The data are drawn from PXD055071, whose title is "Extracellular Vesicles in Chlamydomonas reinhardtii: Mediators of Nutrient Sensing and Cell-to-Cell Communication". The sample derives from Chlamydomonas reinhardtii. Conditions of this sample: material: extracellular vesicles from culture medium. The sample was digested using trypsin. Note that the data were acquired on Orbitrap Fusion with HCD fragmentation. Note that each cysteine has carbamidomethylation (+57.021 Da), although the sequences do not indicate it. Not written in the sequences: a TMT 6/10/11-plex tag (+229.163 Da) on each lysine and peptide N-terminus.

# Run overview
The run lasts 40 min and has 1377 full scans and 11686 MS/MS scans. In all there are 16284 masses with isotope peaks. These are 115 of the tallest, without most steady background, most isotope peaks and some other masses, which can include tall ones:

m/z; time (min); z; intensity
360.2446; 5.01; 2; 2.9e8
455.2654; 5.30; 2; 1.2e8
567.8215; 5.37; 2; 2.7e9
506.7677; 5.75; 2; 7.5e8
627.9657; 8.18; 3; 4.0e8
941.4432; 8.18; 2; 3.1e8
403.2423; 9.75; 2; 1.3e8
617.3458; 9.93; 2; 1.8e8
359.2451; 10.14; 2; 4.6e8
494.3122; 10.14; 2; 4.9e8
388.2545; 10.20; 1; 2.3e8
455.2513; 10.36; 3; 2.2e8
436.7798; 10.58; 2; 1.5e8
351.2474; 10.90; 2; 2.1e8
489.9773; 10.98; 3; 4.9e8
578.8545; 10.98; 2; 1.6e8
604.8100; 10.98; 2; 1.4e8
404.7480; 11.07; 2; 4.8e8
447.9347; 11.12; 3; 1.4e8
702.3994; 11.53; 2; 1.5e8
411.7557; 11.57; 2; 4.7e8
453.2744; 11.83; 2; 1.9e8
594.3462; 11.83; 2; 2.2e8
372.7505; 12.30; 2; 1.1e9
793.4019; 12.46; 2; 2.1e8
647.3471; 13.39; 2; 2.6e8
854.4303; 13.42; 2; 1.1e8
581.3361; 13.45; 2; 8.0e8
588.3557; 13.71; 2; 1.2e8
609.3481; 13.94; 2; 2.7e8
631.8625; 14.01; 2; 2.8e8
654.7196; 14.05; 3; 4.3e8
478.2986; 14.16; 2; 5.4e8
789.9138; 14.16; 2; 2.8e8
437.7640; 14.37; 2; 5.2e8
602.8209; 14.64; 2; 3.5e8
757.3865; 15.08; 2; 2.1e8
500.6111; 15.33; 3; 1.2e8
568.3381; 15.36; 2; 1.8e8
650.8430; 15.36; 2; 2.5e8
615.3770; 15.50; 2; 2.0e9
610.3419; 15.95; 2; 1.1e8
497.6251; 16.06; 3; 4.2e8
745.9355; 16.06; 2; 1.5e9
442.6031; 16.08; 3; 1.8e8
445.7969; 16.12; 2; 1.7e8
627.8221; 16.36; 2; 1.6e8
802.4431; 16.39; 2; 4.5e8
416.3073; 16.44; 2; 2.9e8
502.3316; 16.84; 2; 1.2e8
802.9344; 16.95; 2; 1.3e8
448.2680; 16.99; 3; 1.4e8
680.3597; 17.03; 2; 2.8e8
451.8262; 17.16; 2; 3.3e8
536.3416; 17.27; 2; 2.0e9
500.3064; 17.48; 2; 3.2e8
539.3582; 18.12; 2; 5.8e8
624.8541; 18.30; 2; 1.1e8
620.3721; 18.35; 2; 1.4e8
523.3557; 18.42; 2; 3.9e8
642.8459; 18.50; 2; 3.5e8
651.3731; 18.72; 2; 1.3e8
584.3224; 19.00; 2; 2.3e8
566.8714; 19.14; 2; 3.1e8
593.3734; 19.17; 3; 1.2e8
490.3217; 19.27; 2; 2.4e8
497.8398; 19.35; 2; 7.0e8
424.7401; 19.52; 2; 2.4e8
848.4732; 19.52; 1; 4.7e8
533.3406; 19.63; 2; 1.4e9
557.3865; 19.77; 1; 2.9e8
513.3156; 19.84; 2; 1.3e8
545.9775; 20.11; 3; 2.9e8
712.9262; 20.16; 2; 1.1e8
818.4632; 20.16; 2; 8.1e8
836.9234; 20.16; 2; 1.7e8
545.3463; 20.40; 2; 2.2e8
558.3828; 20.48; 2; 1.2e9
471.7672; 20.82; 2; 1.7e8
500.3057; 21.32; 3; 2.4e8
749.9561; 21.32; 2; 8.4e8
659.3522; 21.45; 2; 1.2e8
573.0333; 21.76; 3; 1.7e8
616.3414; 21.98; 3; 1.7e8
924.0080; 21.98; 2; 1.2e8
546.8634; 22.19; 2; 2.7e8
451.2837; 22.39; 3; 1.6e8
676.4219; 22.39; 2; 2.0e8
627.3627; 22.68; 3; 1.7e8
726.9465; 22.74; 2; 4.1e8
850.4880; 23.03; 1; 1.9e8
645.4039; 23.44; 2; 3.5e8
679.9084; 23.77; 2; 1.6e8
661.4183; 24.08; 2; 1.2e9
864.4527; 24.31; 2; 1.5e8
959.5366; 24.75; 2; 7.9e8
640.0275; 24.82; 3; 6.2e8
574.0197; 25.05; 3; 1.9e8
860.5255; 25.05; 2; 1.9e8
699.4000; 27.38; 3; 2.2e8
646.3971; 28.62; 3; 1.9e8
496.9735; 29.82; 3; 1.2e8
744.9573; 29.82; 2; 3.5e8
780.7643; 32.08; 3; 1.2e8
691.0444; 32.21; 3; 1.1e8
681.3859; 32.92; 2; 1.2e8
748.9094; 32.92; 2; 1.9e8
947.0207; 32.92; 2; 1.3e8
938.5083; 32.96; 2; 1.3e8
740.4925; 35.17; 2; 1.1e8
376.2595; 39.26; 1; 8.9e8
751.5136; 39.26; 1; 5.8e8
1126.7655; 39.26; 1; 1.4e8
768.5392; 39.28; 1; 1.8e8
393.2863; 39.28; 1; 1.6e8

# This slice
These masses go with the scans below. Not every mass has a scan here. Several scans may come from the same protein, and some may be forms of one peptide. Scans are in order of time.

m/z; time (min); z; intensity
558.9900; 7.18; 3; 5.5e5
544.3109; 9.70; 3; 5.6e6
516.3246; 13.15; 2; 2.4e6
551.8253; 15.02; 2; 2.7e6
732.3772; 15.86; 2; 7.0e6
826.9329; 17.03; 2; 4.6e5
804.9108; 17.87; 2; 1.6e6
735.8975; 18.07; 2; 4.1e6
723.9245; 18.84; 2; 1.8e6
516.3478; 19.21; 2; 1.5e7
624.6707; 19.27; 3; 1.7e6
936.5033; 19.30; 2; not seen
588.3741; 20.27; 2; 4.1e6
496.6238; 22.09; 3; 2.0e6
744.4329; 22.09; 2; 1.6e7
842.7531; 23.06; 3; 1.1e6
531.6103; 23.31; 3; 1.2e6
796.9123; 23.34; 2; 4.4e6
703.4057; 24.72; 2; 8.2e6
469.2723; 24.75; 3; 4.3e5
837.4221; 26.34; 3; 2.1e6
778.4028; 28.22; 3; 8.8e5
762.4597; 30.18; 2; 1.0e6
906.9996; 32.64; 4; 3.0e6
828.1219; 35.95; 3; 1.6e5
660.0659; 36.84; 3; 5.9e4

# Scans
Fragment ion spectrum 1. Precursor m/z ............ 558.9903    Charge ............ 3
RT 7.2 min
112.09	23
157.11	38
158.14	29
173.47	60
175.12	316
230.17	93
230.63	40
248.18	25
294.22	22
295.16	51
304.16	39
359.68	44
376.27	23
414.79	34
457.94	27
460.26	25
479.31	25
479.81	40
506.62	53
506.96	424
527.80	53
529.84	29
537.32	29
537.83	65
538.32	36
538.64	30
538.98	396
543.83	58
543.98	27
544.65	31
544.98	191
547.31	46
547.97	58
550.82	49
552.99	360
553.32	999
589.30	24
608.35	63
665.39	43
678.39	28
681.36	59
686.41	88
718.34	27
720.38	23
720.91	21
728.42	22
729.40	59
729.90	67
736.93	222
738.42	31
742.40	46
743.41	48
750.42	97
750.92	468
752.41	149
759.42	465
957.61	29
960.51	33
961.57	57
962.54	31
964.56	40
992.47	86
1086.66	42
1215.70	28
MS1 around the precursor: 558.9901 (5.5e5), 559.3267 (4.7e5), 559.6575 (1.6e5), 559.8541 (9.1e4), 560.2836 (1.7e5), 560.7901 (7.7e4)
Assignments: y1 +R 175.12; y2 +E 304.16; y3 +R 460.26; y3^2 230.63; y4 +E 589.30; y4^2 295.16; b1^2 +K 294.22; b5 1086.66; b5^2 543.83; b6 +E 1215.70; b6^2 608.35; b7^2 +R 686.41; b8^2 +E 750.92; y1-18 157.11; b8-17^2 742.40; parent-18^3 552.99; parent-17^3 553.32; immonium R-17 112.09; intact tag 230.17
Peptide: KELEQERER (medium) or KELQEERER (very low)
Source protein: Uncharacterized protein (CHLRE_08g367300v5, A0A2K3DGY3), if the peptide is right

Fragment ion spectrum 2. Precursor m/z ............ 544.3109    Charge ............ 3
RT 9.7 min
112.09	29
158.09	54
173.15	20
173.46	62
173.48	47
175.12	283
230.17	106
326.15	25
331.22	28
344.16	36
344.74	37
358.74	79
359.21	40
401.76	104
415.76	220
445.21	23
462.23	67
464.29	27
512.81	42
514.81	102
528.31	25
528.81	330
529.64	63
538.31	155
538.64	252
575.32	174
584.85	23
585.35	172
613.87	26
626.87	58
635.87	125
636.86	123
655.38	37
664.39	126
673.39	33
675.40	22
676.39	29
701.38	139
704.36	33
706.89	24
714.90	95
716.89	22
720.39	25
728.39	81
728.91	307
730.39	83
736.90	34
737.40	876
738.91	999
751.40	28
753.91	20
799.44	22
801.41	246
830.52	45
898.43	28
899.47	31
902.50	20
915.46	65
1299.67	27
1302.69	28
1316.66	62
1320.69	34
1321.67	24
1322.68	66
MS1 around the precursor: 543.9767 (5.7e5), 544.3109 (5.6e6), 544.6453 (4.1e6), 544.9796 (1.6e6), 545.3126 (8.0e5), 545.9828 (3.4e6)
Assignments: y1 +R 175.12; y4 +TGE 462.23; y5 +L 575.32; y6 +E 704.36; y7 +P 801.41; y8 +N 915.46; y9^2 +K 636.86; b1 +E 359.21; b2^2 +K 358.74; b3 +N 830.52; b3^2 415.76; b4^2 +P 464.29; b5^2 +E 528.81; b6^2 +L 585.35; b7^2 +T 635.87; b8^2 +G 664.39; b9^2 +E 728.91; y1-17 158.09; y3-17 344.16; y4-17 445.21; y8-17 898.43; b7-18^2 626.87; b8-18^2 655.38; b9-17^2 720.39; a1 331.22; parent-18^3 538.31; parent-17^3 538.64; immonium R-17 112.09; intact tag 230.17
Peptide: EKNPELTGER (high)
Source protein: Eukaryotic translation initiation factor 2 subunit beta (CHLRE_12g531550v5, A0A2K3D4U8)

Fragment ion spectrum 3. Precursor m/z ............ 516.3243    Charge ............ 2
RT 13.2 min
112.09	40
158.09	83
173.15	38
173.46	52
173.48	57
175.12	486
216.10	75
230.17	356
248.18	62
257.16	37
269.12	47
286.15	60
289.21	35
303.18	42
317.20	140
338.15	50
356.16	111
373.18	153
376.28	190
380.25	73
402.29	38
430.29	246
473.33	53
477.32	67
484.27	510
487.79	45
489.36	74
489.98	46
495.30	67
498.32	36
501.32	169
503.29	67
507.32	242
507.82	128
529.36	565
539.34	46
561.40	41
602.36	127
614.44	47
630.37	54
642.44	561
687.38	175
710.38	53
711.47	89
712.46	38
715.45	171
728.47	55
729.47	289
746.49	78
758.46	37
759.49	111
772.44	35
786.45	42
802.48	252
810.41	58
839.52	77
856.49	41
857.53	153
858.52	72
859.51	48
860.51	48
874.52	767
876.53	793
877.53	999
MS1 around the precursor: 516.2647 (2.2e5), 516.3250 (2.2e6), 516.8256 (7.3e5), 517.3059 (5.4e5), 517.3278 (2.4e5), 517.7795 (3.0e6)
Assignments: y1 +R 175.12; y2 +Q 303.18; y4 +IS 503.29; y5 +V 602.36; y6 +I 715.45; b1 +S 317.20; b2 +I 430.29; b3 +V 529.36; b4 +I 642.44; b5 +S 729.47; b6 +Q 857.53; y1-17 158.09; y2-17 286.15; y3-17 373.18; b5-18 711.47; b6-18 839.52; a1 289.21; a2 402.29; a4 614.44; parent-18^2 507.32; parent-17^2 507.82; immonium R-17 112.09; intact tag 230.17
Peptide: SIVISQR (high)
Source protein: Translocation and assembly module TamB C-terminal domain-containing protein (CHLRE_05g243150v5, A0A2K3DSC4)

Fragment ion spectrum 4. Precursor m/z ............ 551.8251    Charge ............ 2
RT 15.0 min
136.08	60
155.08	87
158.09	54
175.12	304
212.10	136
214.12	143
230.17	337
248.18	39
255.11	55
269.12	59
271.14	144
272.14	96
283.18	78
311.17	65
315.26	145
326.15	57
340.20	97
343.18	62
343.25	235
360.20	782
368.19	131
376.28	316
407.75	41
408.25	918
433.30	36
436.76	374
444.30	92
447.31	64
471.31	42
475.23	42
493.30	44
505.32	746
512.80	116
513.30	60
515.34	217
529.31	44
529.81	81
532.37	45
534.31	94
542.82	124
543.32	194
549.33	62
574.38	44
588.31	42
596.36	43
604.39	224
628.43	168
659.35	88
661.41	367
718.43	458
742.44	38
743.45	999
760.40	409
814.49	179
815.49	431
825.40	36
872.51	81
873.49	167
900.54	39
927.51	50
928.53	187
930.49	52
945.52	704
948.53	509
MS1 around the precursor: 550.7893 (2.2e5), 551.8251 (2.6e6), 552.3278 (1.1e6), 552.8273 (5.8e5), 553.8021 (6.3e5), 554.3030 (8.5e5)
Assignments: y1 +R 175.12; y3 +AN 360.20; y4 +N[+0.9840] 475.23; y5 +L 588.31; y6 +A 659.35; y7 +T 760.40; b1 +I 343.25; b2 +T 444.30; b3 +A 515.34; b4 +L 628.43; b5 +N[+0.9840] 743.45; b6 +A 814.49; b7 +N 928.53; y1-17 158.09; y2-17 272.14; y3-17 343.18; a1 315.26; a7 900.54; parent-18^2 542.82; parent-17^2 543.32; intact tag 230.17
Peptide: ITALN[+0.9840]ANR (high)
Source protein: Pherophorin domain-containing protein (CHLRE_07g330750v5, A0A2K3DJV6)

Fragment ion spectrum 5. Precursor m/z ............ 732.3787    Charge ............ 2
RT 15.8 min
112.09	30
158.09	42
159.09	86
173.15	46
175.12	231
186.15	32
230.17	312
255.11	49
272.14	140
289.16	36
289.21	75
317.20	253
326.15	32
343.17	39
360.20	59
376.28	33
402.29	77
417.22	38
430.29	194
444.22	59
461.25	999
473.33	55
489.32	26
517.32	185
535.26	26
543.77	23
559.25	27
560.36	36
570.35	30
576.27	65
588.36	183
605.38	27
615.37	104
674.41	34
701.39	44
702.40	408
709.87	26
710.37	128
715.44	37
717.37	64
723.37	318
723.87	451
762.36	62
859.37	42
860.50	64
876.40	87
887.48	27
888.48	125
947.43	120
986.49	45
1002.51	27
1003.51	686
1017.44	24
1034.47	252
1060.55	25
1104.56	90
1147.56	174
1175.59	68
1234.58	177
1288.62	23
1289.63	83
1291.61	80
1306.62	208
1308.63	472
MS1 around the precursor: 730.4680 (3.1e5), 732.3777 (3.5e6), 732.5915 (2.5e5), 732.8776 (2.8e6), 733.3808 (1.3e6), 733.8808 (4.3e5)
Assignments: y1 +R 175.12; y2 +N 289.16; y3 +A 360.20; y4 +T 461.25; y5 +D 576.27; y6 +W 762.36; y7 +N 876.40; y8 +A 947.43; y9 +S 1034.47; y10 +L 1147.56; b1 +S 317.20; b2 +L 430.29; b3 +S 517.32; b4 +A 588.36; b5 +N 702.40; b6 +W 888.48; b7 +D 1003.51; b8 +T 1104.56; b9 +A 1175.59; b10 +N 1289.63; y1-17 158.09; y2-17 272.14; y3-17 343.17; y4-17 444.22; y5-17 559.25; y7-17 859.37; y9-17 1017.44; b4-18 570.35; a1 289.21; a2 402.29; a3 489.32; a4 560.36; a5 674.41; parent-18^2 723.37; parent-17^2 723.87; immonium R-17 112.09; immonium W 159.09; intact tag 230.17
Peptide: SLSANWDTANR (high)
Source protein: Peptidase M43 pregnancy-associated plasma-A domain-containing protein (CHLRE_09g391801v5, A0A2K3DE90)

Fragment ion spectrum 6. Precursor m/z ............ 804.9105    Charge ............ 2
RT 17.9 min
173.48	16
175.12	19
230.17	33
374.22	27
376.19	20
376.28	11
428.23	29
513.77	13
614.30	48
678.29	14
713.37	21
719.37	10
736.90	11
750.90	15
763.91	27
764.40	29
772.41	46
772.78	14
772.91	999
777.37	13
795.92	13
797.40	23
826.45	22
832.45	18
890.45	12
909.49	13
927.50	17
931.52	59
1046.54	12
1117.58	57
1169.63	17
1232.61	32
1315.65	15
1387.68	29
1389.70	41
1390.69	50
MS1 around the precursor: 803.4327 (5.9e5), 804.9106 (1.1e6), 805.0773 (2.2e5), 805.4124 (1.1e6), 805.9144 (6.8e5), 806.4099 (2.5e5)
Assignments: y1 +R 175.12; y3 +NS 376.19; y6 +TIE 719.37; y7 +L 832.45; y8 +V 931.52; y9 +D 1046.54; y10 +A 1117.58; y11 +D 1232.61; b4 678.29; b5 +V 777.37; b6 +L 890.45; b2-64 428.23; b4-64 614.30; b5-64 713.37; b6-64 826.45; b7-64 927.50; b9-64 1169.63; parent-64^2 772.91; intact tag 230.17
Peptide: M[+15.9949]DADVLTIENSR (high)
Source protein: 5-methyltetrahydropteroyltriglutamate--homocysteine S-methyltransferase (CHLRE_03g180750v5, A8JH37)

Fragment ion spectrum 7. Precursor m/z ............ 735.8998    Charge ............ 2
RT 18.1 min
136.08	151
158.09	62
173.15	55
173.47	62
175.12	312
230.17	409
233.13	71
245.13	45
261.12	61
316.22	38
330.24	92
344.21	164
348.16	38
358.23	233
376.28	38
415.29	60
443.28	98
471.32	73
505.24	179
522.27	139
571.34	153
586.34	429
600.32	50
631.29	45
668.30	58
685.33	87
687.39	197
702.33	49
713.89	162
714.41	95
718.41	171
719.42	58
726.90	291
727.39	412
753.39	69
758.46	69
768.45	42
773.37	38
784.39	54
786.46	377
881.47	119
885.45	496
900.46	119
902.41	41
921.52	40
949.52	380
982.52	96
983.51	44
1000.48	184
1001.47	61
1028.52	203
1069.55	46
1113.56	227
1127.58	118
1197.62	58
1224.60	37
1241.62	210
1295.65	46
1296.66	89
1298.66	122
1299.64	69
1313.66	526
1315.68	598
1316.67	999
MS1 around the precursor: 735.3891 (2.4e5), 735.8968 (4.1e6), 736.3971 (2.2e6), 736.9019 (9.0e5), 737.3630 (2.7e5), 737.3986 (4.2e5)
Assignments: y1 +R 175.12; y6 753.39; y7 +F 900.46; y8 +Q 1028.52; y9 +V 1127.58; b1 +N 344.21; b2 +V 443.28; b3 +Q 571.34; b4 +F 718.41; b5 +Y 881.47; b6 +T 982.52; b7 +S 1069.55; b8 +Q 1197.62; b9 +V 1296.66; y1-17 158.09; a1 316.22; a2 415.29; parent-18^2 726.90; parent-17^2 727.39; immonium Y 136.08; intact tag 230.17
Peptide: NVQFYTSQVR (high)
Source protein: Kringle domain-containing protein (CHLRE_05g240900v5, A0A2K3DT71)

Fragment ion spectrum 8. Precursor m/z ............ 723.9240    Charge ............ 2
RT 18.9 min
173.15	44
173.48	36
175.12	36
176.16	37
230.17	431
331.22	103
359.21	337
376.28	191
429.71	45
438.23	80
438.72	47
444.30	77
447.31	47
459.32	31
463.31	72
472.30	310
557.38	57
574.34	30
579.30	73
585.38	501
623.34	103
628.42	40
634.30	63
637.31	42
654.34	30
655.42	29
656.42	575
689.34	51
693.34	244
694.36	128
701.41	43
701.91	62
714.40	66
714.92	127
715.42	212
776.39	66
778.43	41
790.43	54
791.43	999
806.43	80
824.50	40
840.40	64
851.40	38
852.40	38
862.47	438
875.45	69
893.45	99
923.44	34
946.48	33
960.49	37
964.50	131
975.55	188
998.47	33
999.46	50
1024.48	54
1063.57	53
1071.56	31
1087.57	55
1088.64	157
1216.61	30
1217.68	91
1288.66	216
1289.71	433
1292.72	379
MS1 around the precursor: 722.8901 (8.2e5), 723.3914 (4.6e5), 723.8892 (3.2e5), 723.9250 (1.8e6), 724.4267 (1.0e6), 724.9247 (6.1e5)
Assignments: y1 +K 376.28; y2 +S 463.31; y3 +C 623.34; y5 +PA 791.43; y6 +A 862.47; y7 +L 975.55; y8 +L 1088.64; b1 +E 359.21; b2 +L 472.30; b3 +L 585.38; b4 +A 656.42; b6 +PA 824.50; a1 331.22; a2 444.30; a3 557.38; a4 628.42; parent-18^2 714.92; parent-17^2 715.42; intact tag 230.17
Peptide: ELLAPACSK (high)
Source protein: Golgi apparatus protein 1 (CHLRE_12g503500v5, A0A2K3D338)

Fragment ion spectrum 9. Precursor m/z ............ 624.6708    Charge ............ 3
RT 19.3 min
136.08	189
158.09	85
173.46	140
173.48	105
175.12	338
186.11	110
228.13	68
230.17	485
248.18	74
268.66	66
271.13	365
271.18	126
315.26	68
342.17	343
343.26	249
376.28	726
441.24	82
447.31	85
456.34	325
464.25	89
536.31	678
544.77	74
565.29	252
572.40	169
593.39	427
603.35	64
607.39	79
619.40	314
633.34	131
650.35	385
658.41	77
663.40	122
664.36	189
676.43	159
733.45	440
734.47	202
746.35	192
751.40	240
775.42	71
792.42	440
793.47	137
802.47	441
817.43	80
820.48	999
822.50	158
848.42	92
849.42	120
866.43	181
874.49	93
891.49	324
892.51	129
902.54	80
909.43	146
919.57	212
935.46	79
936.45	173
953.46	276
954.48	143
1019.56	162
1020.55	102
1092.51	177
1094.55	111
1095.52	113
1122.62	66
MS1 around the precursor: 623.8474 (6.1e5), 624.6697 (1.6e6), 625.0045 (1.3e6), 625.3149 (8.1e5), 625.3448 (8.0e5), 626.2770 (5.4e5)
Assignments: y1 +K 376.28; y2 +C 536.31; y2^2 268.66; y3 +N 650.35; y4 +T 751.40; y5 +D 866.43; y6 +S 953.46; b1 +I 343.26; b2 +I 456.34; b3 +Y 619.40; b4 +G 676.43; b5 +G 733.45; b6 +S 820.48; y3-17 633.34; y5-18 848.42; y6-18 935.46; b4-18 658.41; b6-18 802.47; a1 315.26; immonium Y 136.08; intact tag 230.17
Peptide: IIYGGSVSDTNCK (high)
Source protein: Chloroplast triosephosphate isomerase (TIM, Q5S7Y5)

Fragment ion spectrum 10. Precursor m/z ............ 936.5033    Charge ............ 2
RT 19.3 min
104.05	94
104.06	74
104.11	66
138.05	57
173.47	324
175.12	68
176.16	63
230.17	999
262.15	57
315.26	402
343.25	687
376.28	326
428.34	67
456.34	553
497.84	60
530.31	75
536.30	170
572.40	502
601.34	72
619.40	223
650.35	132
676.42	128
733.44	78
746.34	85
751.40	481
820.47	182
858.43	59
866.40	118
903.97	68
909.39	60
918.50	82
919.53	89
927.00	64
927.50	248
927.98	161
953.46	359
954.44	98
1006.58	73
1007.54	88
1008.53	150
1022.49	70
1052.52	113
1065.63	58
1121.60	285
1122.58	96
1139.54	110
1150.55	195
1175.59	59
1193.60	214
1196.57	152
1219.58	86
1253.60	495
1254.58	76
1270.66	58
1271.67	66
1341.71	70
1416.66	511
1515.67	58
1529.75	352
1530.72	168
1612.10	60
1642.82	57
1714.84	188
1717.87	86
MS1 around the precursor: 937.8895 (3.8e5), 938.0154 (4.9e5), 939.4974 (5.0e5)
Same neutral mass as scan 9, in a different charge state and at about the same time. The peaks in common include scan 9's b4, b5, b6, y1, y2, y3, y4 and y6.
Assignments: y1 +K 376.28; y2 +C 536.30; y3 +N 650.35; y4 +T 751.40; y6 +SD 953.46; y7 +V 1052.52; y8 +S 1139.54; y9 +G 1196.57; y10 +G 1253.60; y11 +Y 1416.66; y12 +I 1529.75; b1 +I 343.25; b2 +I 456.34; b3 +Y 619.40; b4 +G 676.42; b5 +G 733.44; b6 +S 820.47; b7 +V 919.53; b8 +S 1006.58; b9 +D 1121.60; a1 315.26; a2 428.34; parent-18^2 927.50; parent-17^2 927.98; intact tag 230.17
Peptide: IIYGGSVSDTNCK (high)
Source protein: Chloroplast triosephosphate isomerase (TIM, Q5S7Y5)

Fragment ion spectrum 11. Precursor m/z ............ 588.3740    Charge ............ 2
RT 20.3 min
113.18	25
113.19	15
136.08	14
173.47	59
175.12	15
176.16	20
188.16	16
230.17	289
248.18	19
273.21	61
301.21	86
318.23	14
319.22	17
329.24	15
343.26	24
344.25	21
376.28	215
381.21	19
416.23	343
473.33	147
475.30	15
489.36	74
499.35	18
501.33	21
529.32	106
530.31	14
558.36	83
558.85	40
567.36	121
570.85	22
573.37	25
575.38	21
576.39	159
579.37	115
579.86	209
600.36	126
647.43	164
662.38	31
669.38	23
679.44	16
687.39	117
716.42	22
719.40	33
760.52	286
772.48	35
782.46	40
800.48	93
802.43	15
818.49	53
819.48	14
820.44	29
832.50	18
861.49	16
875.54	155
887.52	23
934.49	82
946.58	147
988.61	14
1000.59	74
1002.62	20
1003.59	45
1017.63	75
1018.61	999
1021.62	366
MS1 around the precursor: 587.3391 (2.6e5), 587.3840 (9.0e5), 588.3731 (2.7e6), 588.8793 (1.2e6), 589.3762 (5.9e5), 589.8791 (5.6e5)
Assignments: y1 +K 376.28; y2 +L 489.36; y3 +S 576.39; y4 +A 647.43; y5 +L 760.52; y6 +D 875.54; b1 +A 301.21; b2 +D 416.23; b3 +L 529.32; b4 +A 600.36; b5 +S 687.39; b6 +L 800.48; b5-18 669.38; b6-18 782.46; a1 273.21; a3 501.33; a6 772.48; parent-18^2 579.37; parent-17^2 579.86; intact tag 230.17
Peptide: ADLASLK (fairly high)
Source protein: t-SNARE coiled-coil homology domain-containing protein (CHLRE_13g577500v5, A0A2K3D037)

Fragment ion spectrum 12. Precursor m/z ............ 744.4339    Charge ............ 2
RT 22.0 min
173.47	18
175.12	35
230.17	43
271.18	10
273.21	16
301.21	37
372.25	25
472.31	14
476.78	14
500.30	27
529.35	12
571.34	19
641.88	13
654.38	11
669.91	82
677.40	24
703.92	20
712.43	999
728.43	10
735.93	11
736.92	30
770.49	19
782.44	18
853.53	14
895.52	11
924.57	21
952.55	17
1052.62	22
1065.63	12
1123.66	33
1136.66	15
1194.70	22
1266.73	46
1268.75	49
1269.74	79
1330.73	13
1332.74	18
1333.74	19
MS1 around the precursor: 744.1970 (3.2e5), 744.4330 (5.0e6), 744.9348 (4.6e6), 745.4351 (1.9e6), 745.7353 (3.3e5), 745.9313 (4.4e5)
Assignments: y1 +R 175.12; y5 529.35; y7 +QL 770.49; b1 +A 301.21; b2 +A 372.25; b3 +Q 500.30; b4 +A 571.34; y2-17 271.18; y8-64 853.53; y9-64 924.57; y10-64 1052.62; y11-64 1123.66; b5-64 654.38; b6-64 782.44; b7-64 895.52; b8-64 952.55; b9-64 1065.63; b10-64 1136.66; a1 273.21; a3 472.31; parent-64^2 712.43; intact tag 230.17
Peptide: AAQAM[+15.9949]QLGLALR (fairly high)
Source protein: 5-methyltetrahydropteroyltriglutamate--homocysteine S-methyltransferase (CHLRE_03g180750v5, A8JH37)

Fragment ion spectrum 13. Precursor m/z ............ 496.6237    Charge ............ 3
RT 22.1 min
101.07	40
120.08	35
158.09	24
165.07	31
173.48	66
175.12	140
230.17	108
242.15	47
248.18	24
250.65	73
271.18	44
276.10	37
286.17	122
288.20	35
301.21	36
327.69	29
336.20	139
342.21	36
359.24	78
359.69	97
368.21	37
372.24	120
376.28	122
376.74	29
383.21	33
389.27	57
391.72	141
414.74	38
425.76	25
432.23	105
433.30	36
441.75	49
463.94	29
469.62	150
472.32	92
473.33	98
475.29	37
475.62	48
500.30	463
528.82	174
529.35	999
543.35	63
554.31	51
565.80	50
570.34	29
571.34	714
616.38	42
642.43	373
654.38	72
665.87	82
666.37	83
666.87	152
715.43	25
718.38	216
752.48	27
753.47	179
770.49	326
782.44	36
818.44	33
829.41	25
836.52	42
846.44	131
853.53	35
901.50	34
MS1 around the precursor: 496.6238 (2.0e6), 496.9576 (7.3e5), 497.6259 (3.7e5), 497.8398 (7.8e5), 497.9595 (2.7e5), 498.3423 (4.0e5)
The same neutral mass as scan 12, in a different charge state and at about the same time. Shared peaks include scan 12's b1, b2, b3, b4, y1, y5 and y7.
Assignments: y1 +R 175.12; y2 +L 288.20; y3 +A 359.24; y4 +L 472.32; y5 +G 529.35; y6 +L 642.43; y7 +Q 770.49; b1 +A 301.21; b2 +A 372.24; b3 +Q 500.30; b4 +A 571.34; b5 +M[+15.9949] 718.38; b6 +Q 846.44; y1-17 158.09; y2-17 271.18; y3-17 342.21; y7-17 753.47; y8-64 853.53; b4-17 554.31; b5-64 654.38; b6-64 782.44; b6-17 829.41; a6 818.44; parent-64^3 475.29; internal QL 242.15; internal M[+15.9949]Q 276.10; immonium Q 101.07; intact tag 230.17; parent-64^3 M+1 475.62
Peptide: AAQAM[+15.9949]QLGLALR (high)
Source protein: 5-methyltetrahydropteroyltriglutamate--homocysteine S-methyltransferase (CHLRE_03g180750v5, A8JH37)

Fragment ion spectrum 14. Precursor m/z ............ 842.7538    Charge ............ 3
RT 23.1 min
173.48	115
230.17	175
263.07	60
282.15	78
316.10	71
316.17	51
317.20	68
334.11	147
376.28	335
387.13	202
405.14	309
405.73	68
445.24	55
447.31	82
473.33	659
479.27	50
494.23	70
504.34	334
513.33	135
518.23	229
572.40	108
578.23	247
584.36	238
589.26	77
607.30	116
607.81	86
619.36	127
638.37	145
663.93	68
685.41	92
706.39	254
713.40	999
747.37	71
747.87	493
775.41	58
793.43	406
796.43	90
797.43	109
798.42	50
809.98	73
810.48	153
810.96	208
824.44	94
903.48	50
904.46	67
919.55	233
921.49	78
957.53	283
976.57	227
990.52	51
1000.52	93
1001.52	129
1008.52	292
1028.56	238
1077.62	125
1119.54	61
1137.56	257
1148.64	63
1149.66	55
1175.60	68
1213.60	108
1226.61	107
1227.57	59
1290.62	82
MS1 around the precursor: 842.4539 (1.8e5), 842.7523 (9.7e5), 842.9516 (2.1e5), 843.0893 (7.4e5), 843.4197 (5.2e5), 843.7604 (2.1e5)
Assignments: y1 +K 376.28; y2 +A 447.31; y3 +G 504.34; y4 +D 619.36; y5 +S 706.39; y6 +S 793.43; y7 +Q 921.49; y8 +S 1008.52; y9 +E 1137.56; b1 +S 317.20; b3 +PV 513.33; b4 +A 584.36; b5 +E 713.40; b7 +PF 957.53; b8 +A 1028.56; b9 +M[+15.9949] 1175.60; b10 +D 1290.62; y6-18 775.41; y7-18 903.48; y7-17 904.46; y8-18 990.52; y9-18 1119.54; a5 685.41; internal M[+15.9949]D 263.07; internal PFA 316.17; internal AM[+15.9949]D 334.11; internal PFAM[+15.9949]D 578.23; intact tag 230.17
Peptide: SPVAEPFAM[+15.9949]DVESQSSDGAK (high)
Source protein: GPR1/FUN34/yaaH family protein (CHLRE_17g700750v5, A8IQG4)

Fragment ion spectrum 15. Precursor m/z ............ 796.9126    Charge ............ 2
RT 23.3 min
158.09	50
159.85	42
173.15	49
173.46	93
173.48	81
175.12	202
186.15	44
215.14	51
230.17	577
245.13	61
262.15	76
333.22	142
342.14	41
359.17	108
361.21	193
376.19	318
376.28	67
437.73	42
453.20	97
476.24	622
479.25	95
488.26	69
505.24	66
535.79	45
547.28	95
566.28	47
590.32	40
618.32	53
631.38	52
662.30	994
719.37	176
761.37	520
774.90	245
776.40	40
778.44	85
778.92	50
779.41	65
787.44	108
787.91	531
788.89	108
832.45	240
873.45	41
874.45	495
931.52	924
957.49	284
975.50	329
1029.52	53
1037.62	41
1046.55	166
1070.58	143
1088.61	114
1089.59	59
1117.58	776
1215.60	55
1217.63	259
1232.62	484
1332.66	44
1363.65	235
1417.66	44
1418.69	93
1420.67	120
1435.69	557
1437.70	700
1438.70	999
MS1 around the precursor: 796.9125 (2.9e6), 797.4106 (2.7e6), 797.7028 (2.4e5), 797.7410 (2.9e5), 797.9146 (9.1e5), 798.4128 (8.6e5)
Compared with scan 6, this peptide measures about 16.00 Da lighter. Shared peaks include scan 6's y1, y3, y6, y7, y8, y9, y10 and y11. Moved by the same mass: scan 6's b4 to 662.30, b5 to 761.37, b6 to 874.45.
Assignments: y1 +R 175.12; y2 +S 262.15; y3 +N 376.19; y4 +E 505.24; y5 +I 618.32; y6 +T 719.37; y7 +L 832.45; y8 +V 931.52; y9 +D 1046.55; y10 +A 1117.58; y11 +D 1232.62; b1 +M 361.21; b2 +D 476.24; b3 +A 547.28; b4 +D 662.30; b5 +V 761.37; b6 +L 874.45; b7 +T 975.50; b9 +IE 1217.63; y1-17 158.09; y2-17 245.13; y3-17 359.17; y9-17 1029.52; y11-17 1215.60; b7-18 957.49; b8-18 1070.58; a1 333.22; parent-18^2 787.91; internal LT 215.14; intact tag 230.17
Peptide: MDADVLTIENSR (high)
Source protein: 5-methyltetrahydropteroyltriglutamate--homocysteine S-methyltransferase (CHLRE_03g180750v5, A8JH37)

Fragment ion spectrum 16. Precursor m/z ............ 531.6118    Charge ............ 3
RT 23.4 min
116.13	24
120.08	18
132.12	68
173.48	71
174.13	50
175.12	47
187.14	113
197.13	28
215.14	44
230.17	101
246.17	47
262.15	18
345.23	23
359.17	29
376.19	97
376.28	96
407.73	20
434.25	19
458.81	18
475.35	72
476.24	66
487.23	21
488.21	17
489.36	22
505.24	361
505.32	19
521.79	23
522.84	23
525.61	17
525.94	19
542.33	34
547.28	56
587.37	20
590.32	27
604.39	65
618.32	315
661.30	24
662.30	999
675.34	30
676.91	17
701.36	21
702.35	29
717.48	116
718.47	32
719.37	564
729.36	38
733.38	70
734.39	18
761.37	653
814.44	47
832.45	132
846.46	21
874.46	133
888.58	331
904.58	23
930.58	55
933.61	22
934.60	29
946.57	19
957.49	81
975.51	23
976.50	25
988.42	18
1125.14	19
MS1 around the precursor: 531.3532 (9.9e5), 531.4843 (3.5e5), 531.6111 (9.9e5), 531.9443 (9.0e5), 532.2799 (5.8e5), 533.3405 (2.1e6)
Same neutral mass as scan 15, in a different charge state and at about the same time. Recurring here: that scan's b7, y1, y2, y3, y4, y5, y6 and y7.
Assignments: y1 +R 175.12; y2 +S 262.15; y3 +N 376.19; y4 +E 505.24; y5 +I 618.32; y6 +T 719.37; y7 +L 832.45; b2 +MD 476.24; b3 +A 547.28; b4 +D 662.30; b5 +V 761.37; b6 +L 874.46; b7 +T 975.51; y3-17 359.17; y4-18 487.23; y4-17 488.21; y6-18 701.36; y6-17 702.35; y7-18 814.44; y7-18^2 407.73; b7-18 957.49; a5 733.38; a6 846.46; parent-18^3 525.61; parent-17^3 525.94; internal LT-28 187.14; internal LT-18 197.13; internal LT 215.14; intact tag 230.17
Peptide: MDADVLTIENSR (high)
Source protein: 5-methyltetrahydropteroyltriglutamate--homocysteine S-methyltransferase (CHLRE_03g180750v5, A8JH37)

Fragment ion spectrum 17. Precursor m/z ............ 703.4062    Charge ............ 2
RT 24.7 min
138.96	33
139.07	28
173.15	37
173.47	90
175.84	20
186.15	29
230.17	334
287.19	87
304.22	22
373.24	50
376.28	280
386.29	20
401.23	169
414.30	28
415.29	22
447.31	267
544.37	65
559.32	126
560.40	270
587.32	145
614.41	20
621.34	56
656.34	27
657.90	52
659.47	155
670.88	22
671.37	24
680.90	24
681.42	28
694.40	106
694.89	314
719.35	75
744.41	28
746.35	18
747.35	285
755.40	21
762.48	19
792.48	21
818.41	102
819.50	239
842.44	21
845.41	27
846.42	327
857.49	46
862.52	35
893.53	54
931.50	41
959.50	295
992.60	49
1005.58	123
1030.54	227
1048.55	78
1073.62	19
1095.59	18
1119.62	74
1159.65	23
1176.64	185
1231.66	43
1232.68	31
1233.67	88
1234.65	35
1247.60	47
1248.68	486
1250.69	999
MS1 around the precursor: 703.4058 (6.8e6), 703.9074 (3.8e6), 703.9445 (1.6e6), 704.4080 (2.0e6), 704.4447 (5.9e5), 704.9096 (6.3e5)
Assignments: y1 +K 376.28; y2 +A 447.31; y3 +L 560.40; y4 +V 659.47; y5 +C 819.50; y6 +W 1005.58; y7 +N 1119.62; b1 +G 287.19; b2 +N 401.23; b3 +W 587.32; b4 +C 747.35; b5 +V 846.42; b6 +L 959.50; b7 +A 1030.54; a2 373.24; a3 559.32; a4 719.35; a6 931.50; parent-18^2 694.40; parent-17^2 694.89; intact tag 230.17
Peptide: GNWCVLAK (high)
Source protein: Peptidase M43 pregnancy-associated plasma-A domain-containing protein (CHLRE_09g391801v5, A0A2K3DE90)

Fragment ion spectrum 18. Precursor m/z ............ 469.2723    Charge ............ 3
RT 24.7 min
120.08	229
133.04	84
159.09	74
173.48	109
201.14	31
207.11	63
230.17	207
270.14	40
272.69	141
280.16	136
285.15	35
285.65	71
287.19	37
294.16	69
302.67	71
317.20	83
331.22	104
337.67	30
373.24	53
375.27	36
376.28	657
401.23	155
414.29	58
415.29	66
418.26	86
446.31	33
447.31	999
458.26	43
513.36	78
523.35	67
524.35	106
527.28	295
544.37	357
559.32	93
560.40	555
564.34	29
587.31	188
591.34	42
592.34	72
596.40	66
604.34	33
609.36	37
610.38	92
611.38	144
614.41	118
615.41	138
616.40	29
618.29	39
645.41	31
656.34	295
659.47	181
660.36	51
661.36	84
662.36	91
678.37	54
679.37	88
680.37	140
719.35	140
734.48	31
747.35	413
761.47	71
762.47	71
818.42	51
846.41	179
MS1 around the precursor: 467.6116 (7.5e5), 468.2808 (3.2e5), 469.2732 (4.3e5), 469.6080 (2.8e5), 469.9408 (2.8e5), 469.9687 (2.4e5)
Same neutral mass as scan 17, at another charge and at about the same time. The peaks in common include that scan's b2, b3, b4, b5, y1, y2, y3 and y4.
Assignments: y1 +K 376.28; y2 +A 447.31; y3 +L 560.40; y4 +V 659.47; b1 +G 287.19; b2 +N 401.23; b3 +W 587.31; b4 +C 747.35; b5 +V 846.41; a2 373.24; a3 559.32; a4 719.35; a5 818.42; immonium C(cam) 133.04; immonium W 159.09; intact tag 230.17
Peptide: GNWCVLAK (high)
Source protein: Peptidase M43 pregnancy-associated plasma-A domain-containing protein (CHLRE_09g391801v5, A0A2K3DE90)

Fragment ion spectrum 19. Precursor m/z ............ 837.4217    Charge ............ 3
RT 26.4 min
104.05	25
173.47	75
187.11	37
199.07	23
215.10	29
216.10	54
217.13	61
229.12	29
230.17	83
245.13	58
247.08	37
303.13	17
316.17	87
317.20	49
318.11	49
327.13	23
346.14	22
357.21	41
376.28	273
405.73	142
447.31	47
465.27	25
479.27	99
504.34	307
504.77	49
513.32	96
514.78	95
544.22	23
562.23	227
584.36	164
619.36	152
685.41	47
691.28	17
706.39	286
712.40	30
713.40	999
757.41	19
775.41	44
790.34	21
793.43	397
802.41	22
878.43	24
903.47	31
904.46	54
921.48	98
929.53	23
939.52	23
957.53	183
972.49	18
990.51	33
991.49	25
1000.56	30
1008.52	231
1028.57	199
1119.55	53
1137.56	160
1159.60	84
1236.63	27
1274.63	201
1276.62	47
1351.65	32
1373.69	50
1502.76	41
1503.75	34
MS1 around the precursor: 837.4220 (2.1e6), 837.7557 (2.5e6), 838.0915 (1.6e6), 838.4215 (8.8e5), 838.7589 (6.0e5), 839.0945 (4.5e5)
Relative to scan 14, this peptide measures about 16.00 Da lighter. Recurring here: scan 14's y2, y3, y4, y5, y6, y7, y8 and y9. Moved by the same mass: that scan's b9 to 1159.60, b10 to 1274.63.
Assignments: y1 +K 376.28; y2 +A 447.31; y3 +G 504.34; y4 +D 619.36; y5 +S 706.39; y6 +S 793.43; y7 +Q 921.48; y8 +S 1008.52; y9 +E 1137.56; y10 +V 1236.63; y11 +D 1351.65; b1 +S 317.20; b3 +PV 513.32; b4 +A 584.36; b5 +E 713.40; b7 +PF 957.53; b8 +A 1028.57; b9 +M 1159.60; b10 +D 1274.63; b11 +V 1373.69; y6-18 775.41; y7-18 903.47; y7-17 904.46; y8-18 990.51; y8-17 991.49; y9-18 1119.55; b7-18 939.52; a5 685.41; a7 929.53; a8 1000.56; internal DV-28 187.11; internal DV 215.10; internal SQ 216.10; internal PF-28 217.13; internal VE 229.12; internal PF 245.13; internal MD 247.08; internal SQS 303.13; internal PFA 316.17; internal AMD 318.11; internal MDV 346.14; internal PFAMD 562.23; immonium M 104.05; intact tag 230.17
Peptide: SPVAEPFAMDVESQSSDGAK (high)
Source protein: GPR1/FUN34/yaaH family protein (CHLRE_17g700750v5, A8IQG4)

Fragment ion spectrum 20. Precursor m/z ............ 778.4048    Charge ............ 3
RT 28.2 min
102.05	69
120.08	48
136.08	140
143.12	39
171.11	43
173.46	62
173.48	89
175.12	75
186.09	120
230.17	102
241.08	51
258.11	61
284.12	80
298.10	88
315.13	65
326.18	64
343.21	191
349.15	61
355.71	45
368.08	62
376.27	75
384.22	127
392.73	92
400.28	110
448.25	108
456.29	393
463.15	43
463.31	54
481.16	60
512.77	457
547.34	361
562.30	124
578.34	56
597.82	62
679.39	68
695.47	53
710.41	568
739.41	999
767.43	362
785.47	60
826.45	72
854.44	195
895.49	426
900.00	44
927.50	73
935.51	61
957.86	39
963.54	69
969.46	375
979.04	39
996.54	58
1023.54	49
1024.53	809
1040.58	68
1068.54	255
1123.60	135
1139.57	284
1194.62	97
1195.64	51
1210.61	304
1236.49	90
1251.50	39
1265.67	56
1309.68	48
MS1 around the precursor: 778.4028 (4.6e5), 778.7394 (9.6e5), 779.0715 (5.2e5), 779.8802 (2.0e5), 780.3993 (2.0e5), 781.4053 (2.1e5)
Assignments: y1 +R 175.12; y3 +PA 343.21; y4 +L 456.29; y7 +PAD 739.41; y8 +D 854.44; y9 +D 969.46; y10 +V 1068.54; y11 +A 1139.57; y12 +A 1210.61; y13 +V 1309.68; b2 +AV 400.28; b3 +F 547.34; b4 +Y 710.41; b5 +G 767.43; b6 +Q 895.49; b7 +E 1024.53; b8 +V 1123.60; b10 +AA 1265.67; y3-17 326.18; a7 996.54; internal VA-28 143.12; internal VA 171.11; internal GQ 186.09; internal QE 258.11; internal DPA 284.12; internal GQE 315.13; internal YGQ 349.15; immonium E 102.05; immonium F 120.08; immonium Y 136.08; intact tag 230.17
Peptide: AVFYGQEVAAVDDPADLPAR (high)
Source protein: TmcB/TmcC TPR repeats domain-containing protein (CHLRE_01g004157v5, A0A2K3E4W9)

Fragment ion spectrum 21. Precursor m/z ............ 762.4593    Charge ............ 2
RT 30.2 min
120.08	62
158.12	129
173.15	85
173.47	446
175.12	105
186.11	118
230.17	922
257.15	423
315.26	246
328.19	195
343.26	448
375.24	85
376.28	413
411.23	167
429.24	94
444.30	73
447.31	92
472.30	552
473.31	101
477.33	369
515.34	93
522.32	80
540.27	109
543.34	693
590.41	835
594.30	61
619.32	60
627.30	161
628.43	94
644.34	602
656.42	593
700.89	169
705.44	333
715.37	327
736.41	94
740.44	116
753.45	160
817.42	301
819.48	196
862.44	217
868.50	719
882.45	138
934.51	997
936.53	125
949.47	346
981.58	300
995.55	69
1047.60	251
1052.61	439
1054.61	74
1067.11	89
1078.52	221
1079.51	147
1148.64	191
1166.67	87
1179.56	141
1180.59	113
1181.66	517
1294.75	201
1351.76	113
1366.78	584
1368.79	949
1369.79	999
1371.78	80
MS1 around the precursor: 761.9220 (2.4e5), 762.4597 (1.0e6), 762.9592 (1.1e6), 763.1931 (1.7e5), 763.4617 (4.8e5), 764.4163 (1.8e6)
Assignments: y1 +K 376.28; y2 +T 477.33; y3 +I 590.41; y4 +D 705.44; y5 +Y 868.50; y6 +I 981.58; y8 +EA 1181.66; b1 +I 343.26; b2 +E 472.30; b3 +A 543.34; b4 +I 656.42; b5 +Y 819.48; b6 +D 934.51; b7 +I 1047.60; b8 +T 1148.64; a1 315.26; a2 444.30; a3 515.34; a4 628.43; parent-18^2 753.45; intact tag 230.17
Peptide: IEAIYDITK (high)
Source protein: Uncharacterized protein (CHLRE_16g665850v5, A0A2K3CTU9)

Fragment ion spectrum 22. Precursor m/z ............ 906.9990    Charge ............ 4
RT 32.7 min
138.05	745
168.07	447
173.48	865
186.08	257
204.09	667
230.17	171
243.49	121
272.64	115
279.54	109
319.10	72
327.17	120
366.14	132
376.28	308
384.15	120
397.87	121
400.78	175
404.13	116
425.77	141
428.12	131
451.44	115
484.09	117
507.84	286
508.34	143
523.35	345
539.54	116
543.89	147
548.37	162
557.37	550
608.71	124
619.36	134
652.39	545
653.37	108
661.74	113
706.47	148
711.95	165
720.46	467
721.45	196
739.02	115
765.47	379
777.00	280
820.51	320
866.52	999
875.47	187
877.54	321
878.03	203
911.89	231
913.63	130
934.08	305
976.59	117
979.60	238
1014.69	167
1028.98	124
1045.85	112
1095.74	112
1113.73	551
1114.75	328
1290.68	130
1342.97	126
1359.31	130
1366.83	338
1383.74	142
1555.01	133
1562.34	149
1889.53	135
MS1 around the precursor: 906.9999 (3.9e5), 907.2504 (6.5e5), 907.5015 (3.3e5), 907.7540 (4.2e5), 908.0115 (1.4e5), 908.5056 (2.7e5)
Assignments: none
Peptide: unassigned

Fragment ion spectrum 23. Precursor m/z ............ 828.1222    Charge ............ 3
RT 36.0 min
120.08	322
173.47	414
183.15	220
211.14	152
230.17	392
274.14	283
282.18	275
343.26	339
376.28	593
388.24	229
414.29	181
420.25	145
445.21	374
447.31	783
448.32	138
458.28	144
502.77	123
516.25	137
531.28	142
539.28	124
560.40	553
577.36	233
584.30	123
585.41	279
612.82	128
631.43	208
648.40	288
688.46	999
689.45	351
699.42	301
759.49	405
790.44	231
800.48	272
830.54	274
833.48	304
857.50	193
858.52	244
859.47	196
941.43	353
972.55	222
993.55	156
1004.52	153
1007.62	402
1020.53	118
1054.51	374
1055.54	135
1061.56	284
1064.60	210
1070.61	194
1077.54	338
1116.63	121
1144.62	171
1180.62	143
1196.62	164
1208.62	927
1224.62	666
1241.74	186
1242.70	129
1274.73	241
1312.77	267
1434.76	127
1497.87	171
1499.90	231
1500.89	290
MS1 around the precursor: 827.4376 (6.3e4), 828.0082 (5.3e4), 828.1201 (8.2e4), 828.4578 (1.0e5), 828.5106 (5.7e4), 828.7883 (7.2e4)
Assignments: y1 +K 376.28; y2 +A 447.31; y3 +L 560.40; y4 +A 631.43; y5 +G 688.46; y6 +A 759.49; y7 +A 830.54; y8 +M[+31.9898] 993.55; y9 +A 1064.60; y11 +PL 1274.73; b1 +L 343.26; b2 +D 458.28; b4 +QL 699.42; b5 +T 800.48; b6 +G 857.50; b7 +M[+15.9949] 1004.52; b8 +G 1061.56; b9 +F 1208.62; b9-64 1144.62; a9 1180.62; internal PL-28 183.15; internal PL 211.14; internal PLA 282.18; internal PLAM[+31.9898] 445.21; internal PLAM[+31.9898]A 516.25; immonium F 120.08; intact tag 230.17
Peptide: LDQLTGM[+15.9949]GFPLAM[+31.9898]AAGALAK (fairly high)
Source protein: Uncharacterized protein (CHLRE_12g490600v5, A8ILP7)

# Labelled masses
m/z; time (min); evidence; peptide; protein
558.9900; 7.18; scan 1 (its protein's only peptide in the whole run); KELEQERER (uncertain); Uncharacterized protein (A0A2K3DGY3), if the peptide is right (rests on one peptide)
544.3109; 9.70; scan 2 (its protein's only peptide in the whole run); EKNPELTGER; Eukaryotic translation initiation factor 2 subunit beta (A0A2K3D4U8) (rests on one peptide)
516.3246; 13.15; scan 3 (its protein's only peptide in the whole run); SIVISQR; Translocation and assembly module TamB C-terminal domain-containing protein (A0A2K3DSC4) (rests on one peptide)
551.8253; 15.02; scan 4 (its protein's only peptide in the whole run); ITALN[+0.9840]ANR; Pherophorin domain-containing protein (A0A2K3DJV6) (rests on one peptide)
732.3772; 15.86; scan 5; SLSANWDTANR; Peptidase M43 pregnancy-associated plasma-A domain-containing protein (A0A2K3DE90)
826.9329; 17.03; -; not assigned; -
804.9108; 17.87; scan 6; M[+15.9949]DADVLTIENSR; 5-methyltetrahydropteroyltriglutamate--homocysteine S-methyltransferase (A8JH37)
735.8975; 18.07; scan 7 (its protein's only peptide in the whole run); NVQFYTSQVR; Kringle domain-containing protein (A0A2K3DT71) (rests on one peptide)
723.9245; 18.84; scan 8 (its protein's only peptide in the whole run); ELLAPACSK; Golgi apparatus protein 1 (A0A2K3D338) (rests on one peptide)
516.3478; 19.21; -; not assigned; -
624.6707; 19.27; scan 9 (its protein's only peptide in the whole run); IIYGGSVSDTNCK; TIM (rests on one peptide)
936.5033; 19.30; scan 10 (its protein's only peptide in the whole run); IIYGGSVSDTNCK; TIM (rests on one peptide)
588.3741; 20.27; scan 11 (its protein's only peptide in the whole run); ADLASLK; t-SNARE coiled-coil homology domain-containing protein (A0A2K3D037) (rests on one peptide)
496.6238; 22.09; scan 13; AAQAM[+15.9949]QLGLALR; 5-methyltetrahydropteroyltriglutamate--homocysteine S-methyltransferase (A8JH37)
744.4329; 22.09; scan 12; AAQAM[+15.9949]QLGLALR; 5-methyltetrahydropteroyltriglutamate--homocysteine S-methyltransferase (A8JH37)
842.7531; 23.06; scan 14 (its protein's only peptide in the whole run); SPVAEPFAM[+15.9949]DVESQSSDGAK; GPR1/FUN34/yaaH family protein (A8IQG4) (rests on one peptide)
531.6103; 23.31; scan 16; MDADVLTIENSR; 5-methyltetrahydropteroyltriglutamate--homocysteine S-methyltransferase (A8JH37)
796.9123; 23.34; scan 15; MDADVLTIENSR; 5-methyltetrahydropteroyltriglutamate--homocysteine S-methyltransferase (A8JH37)
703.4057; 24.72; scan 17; GNWCVLAK; Peptidase M43 pregnancy-associated plasma-A domain-containing protein (A0A2K3DE90)
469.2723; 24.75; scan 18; GNWCVLAK; Peptidase M43 pregnancy-associated plasma-A domain-containing protein (A0A2K3DE90)
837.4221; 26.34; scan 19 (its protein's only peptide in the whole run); SPVAEPFAMDVESQSSDGAK; GPR1/FUN34/yaaH family protein (A8IQG4) (rests on one peptide)
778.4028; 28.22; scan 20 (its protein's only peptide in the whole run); AVFYGQEVAAVDDPADLPAR; TmcB/TmcC TPR repeats domain-containing protein (A0A2K3E4W9) (rests on one peptide)
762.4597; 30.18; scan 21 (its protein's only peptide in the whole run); IEAIYDITK; Uncharacterized protein (A0A2K3CTU9) (rests on one peptide)
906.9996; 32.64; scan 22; not assigned; -
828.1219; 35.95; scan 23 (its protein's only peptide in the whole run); LDQLTGM[+15.9949]GFPLAM[+31.9898]AAGALAK; Uncharacterized protein (A8ILP7) (rests on one peptide)
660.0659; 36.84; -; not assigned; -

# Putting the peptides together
- Scans 5, 17 and 18: 2 peptides of Peptidase M43 pregnancy-associated plasma-A domain-containing protein (CHLRE_09g391801v5, A0A2K3DE90). These scans cover residues 573-583 and 855-862 of its 966 residues.
- Scans 6, 12, 13, 15 and 16: 2 peptides of 5-methyltetrahydropteroyltriglutamate--homocysteine S-methyltransferase (CHLRE_03g180750v5, A8JH37). These scans cover residues 590-601 and 676-687 of its 815 residues.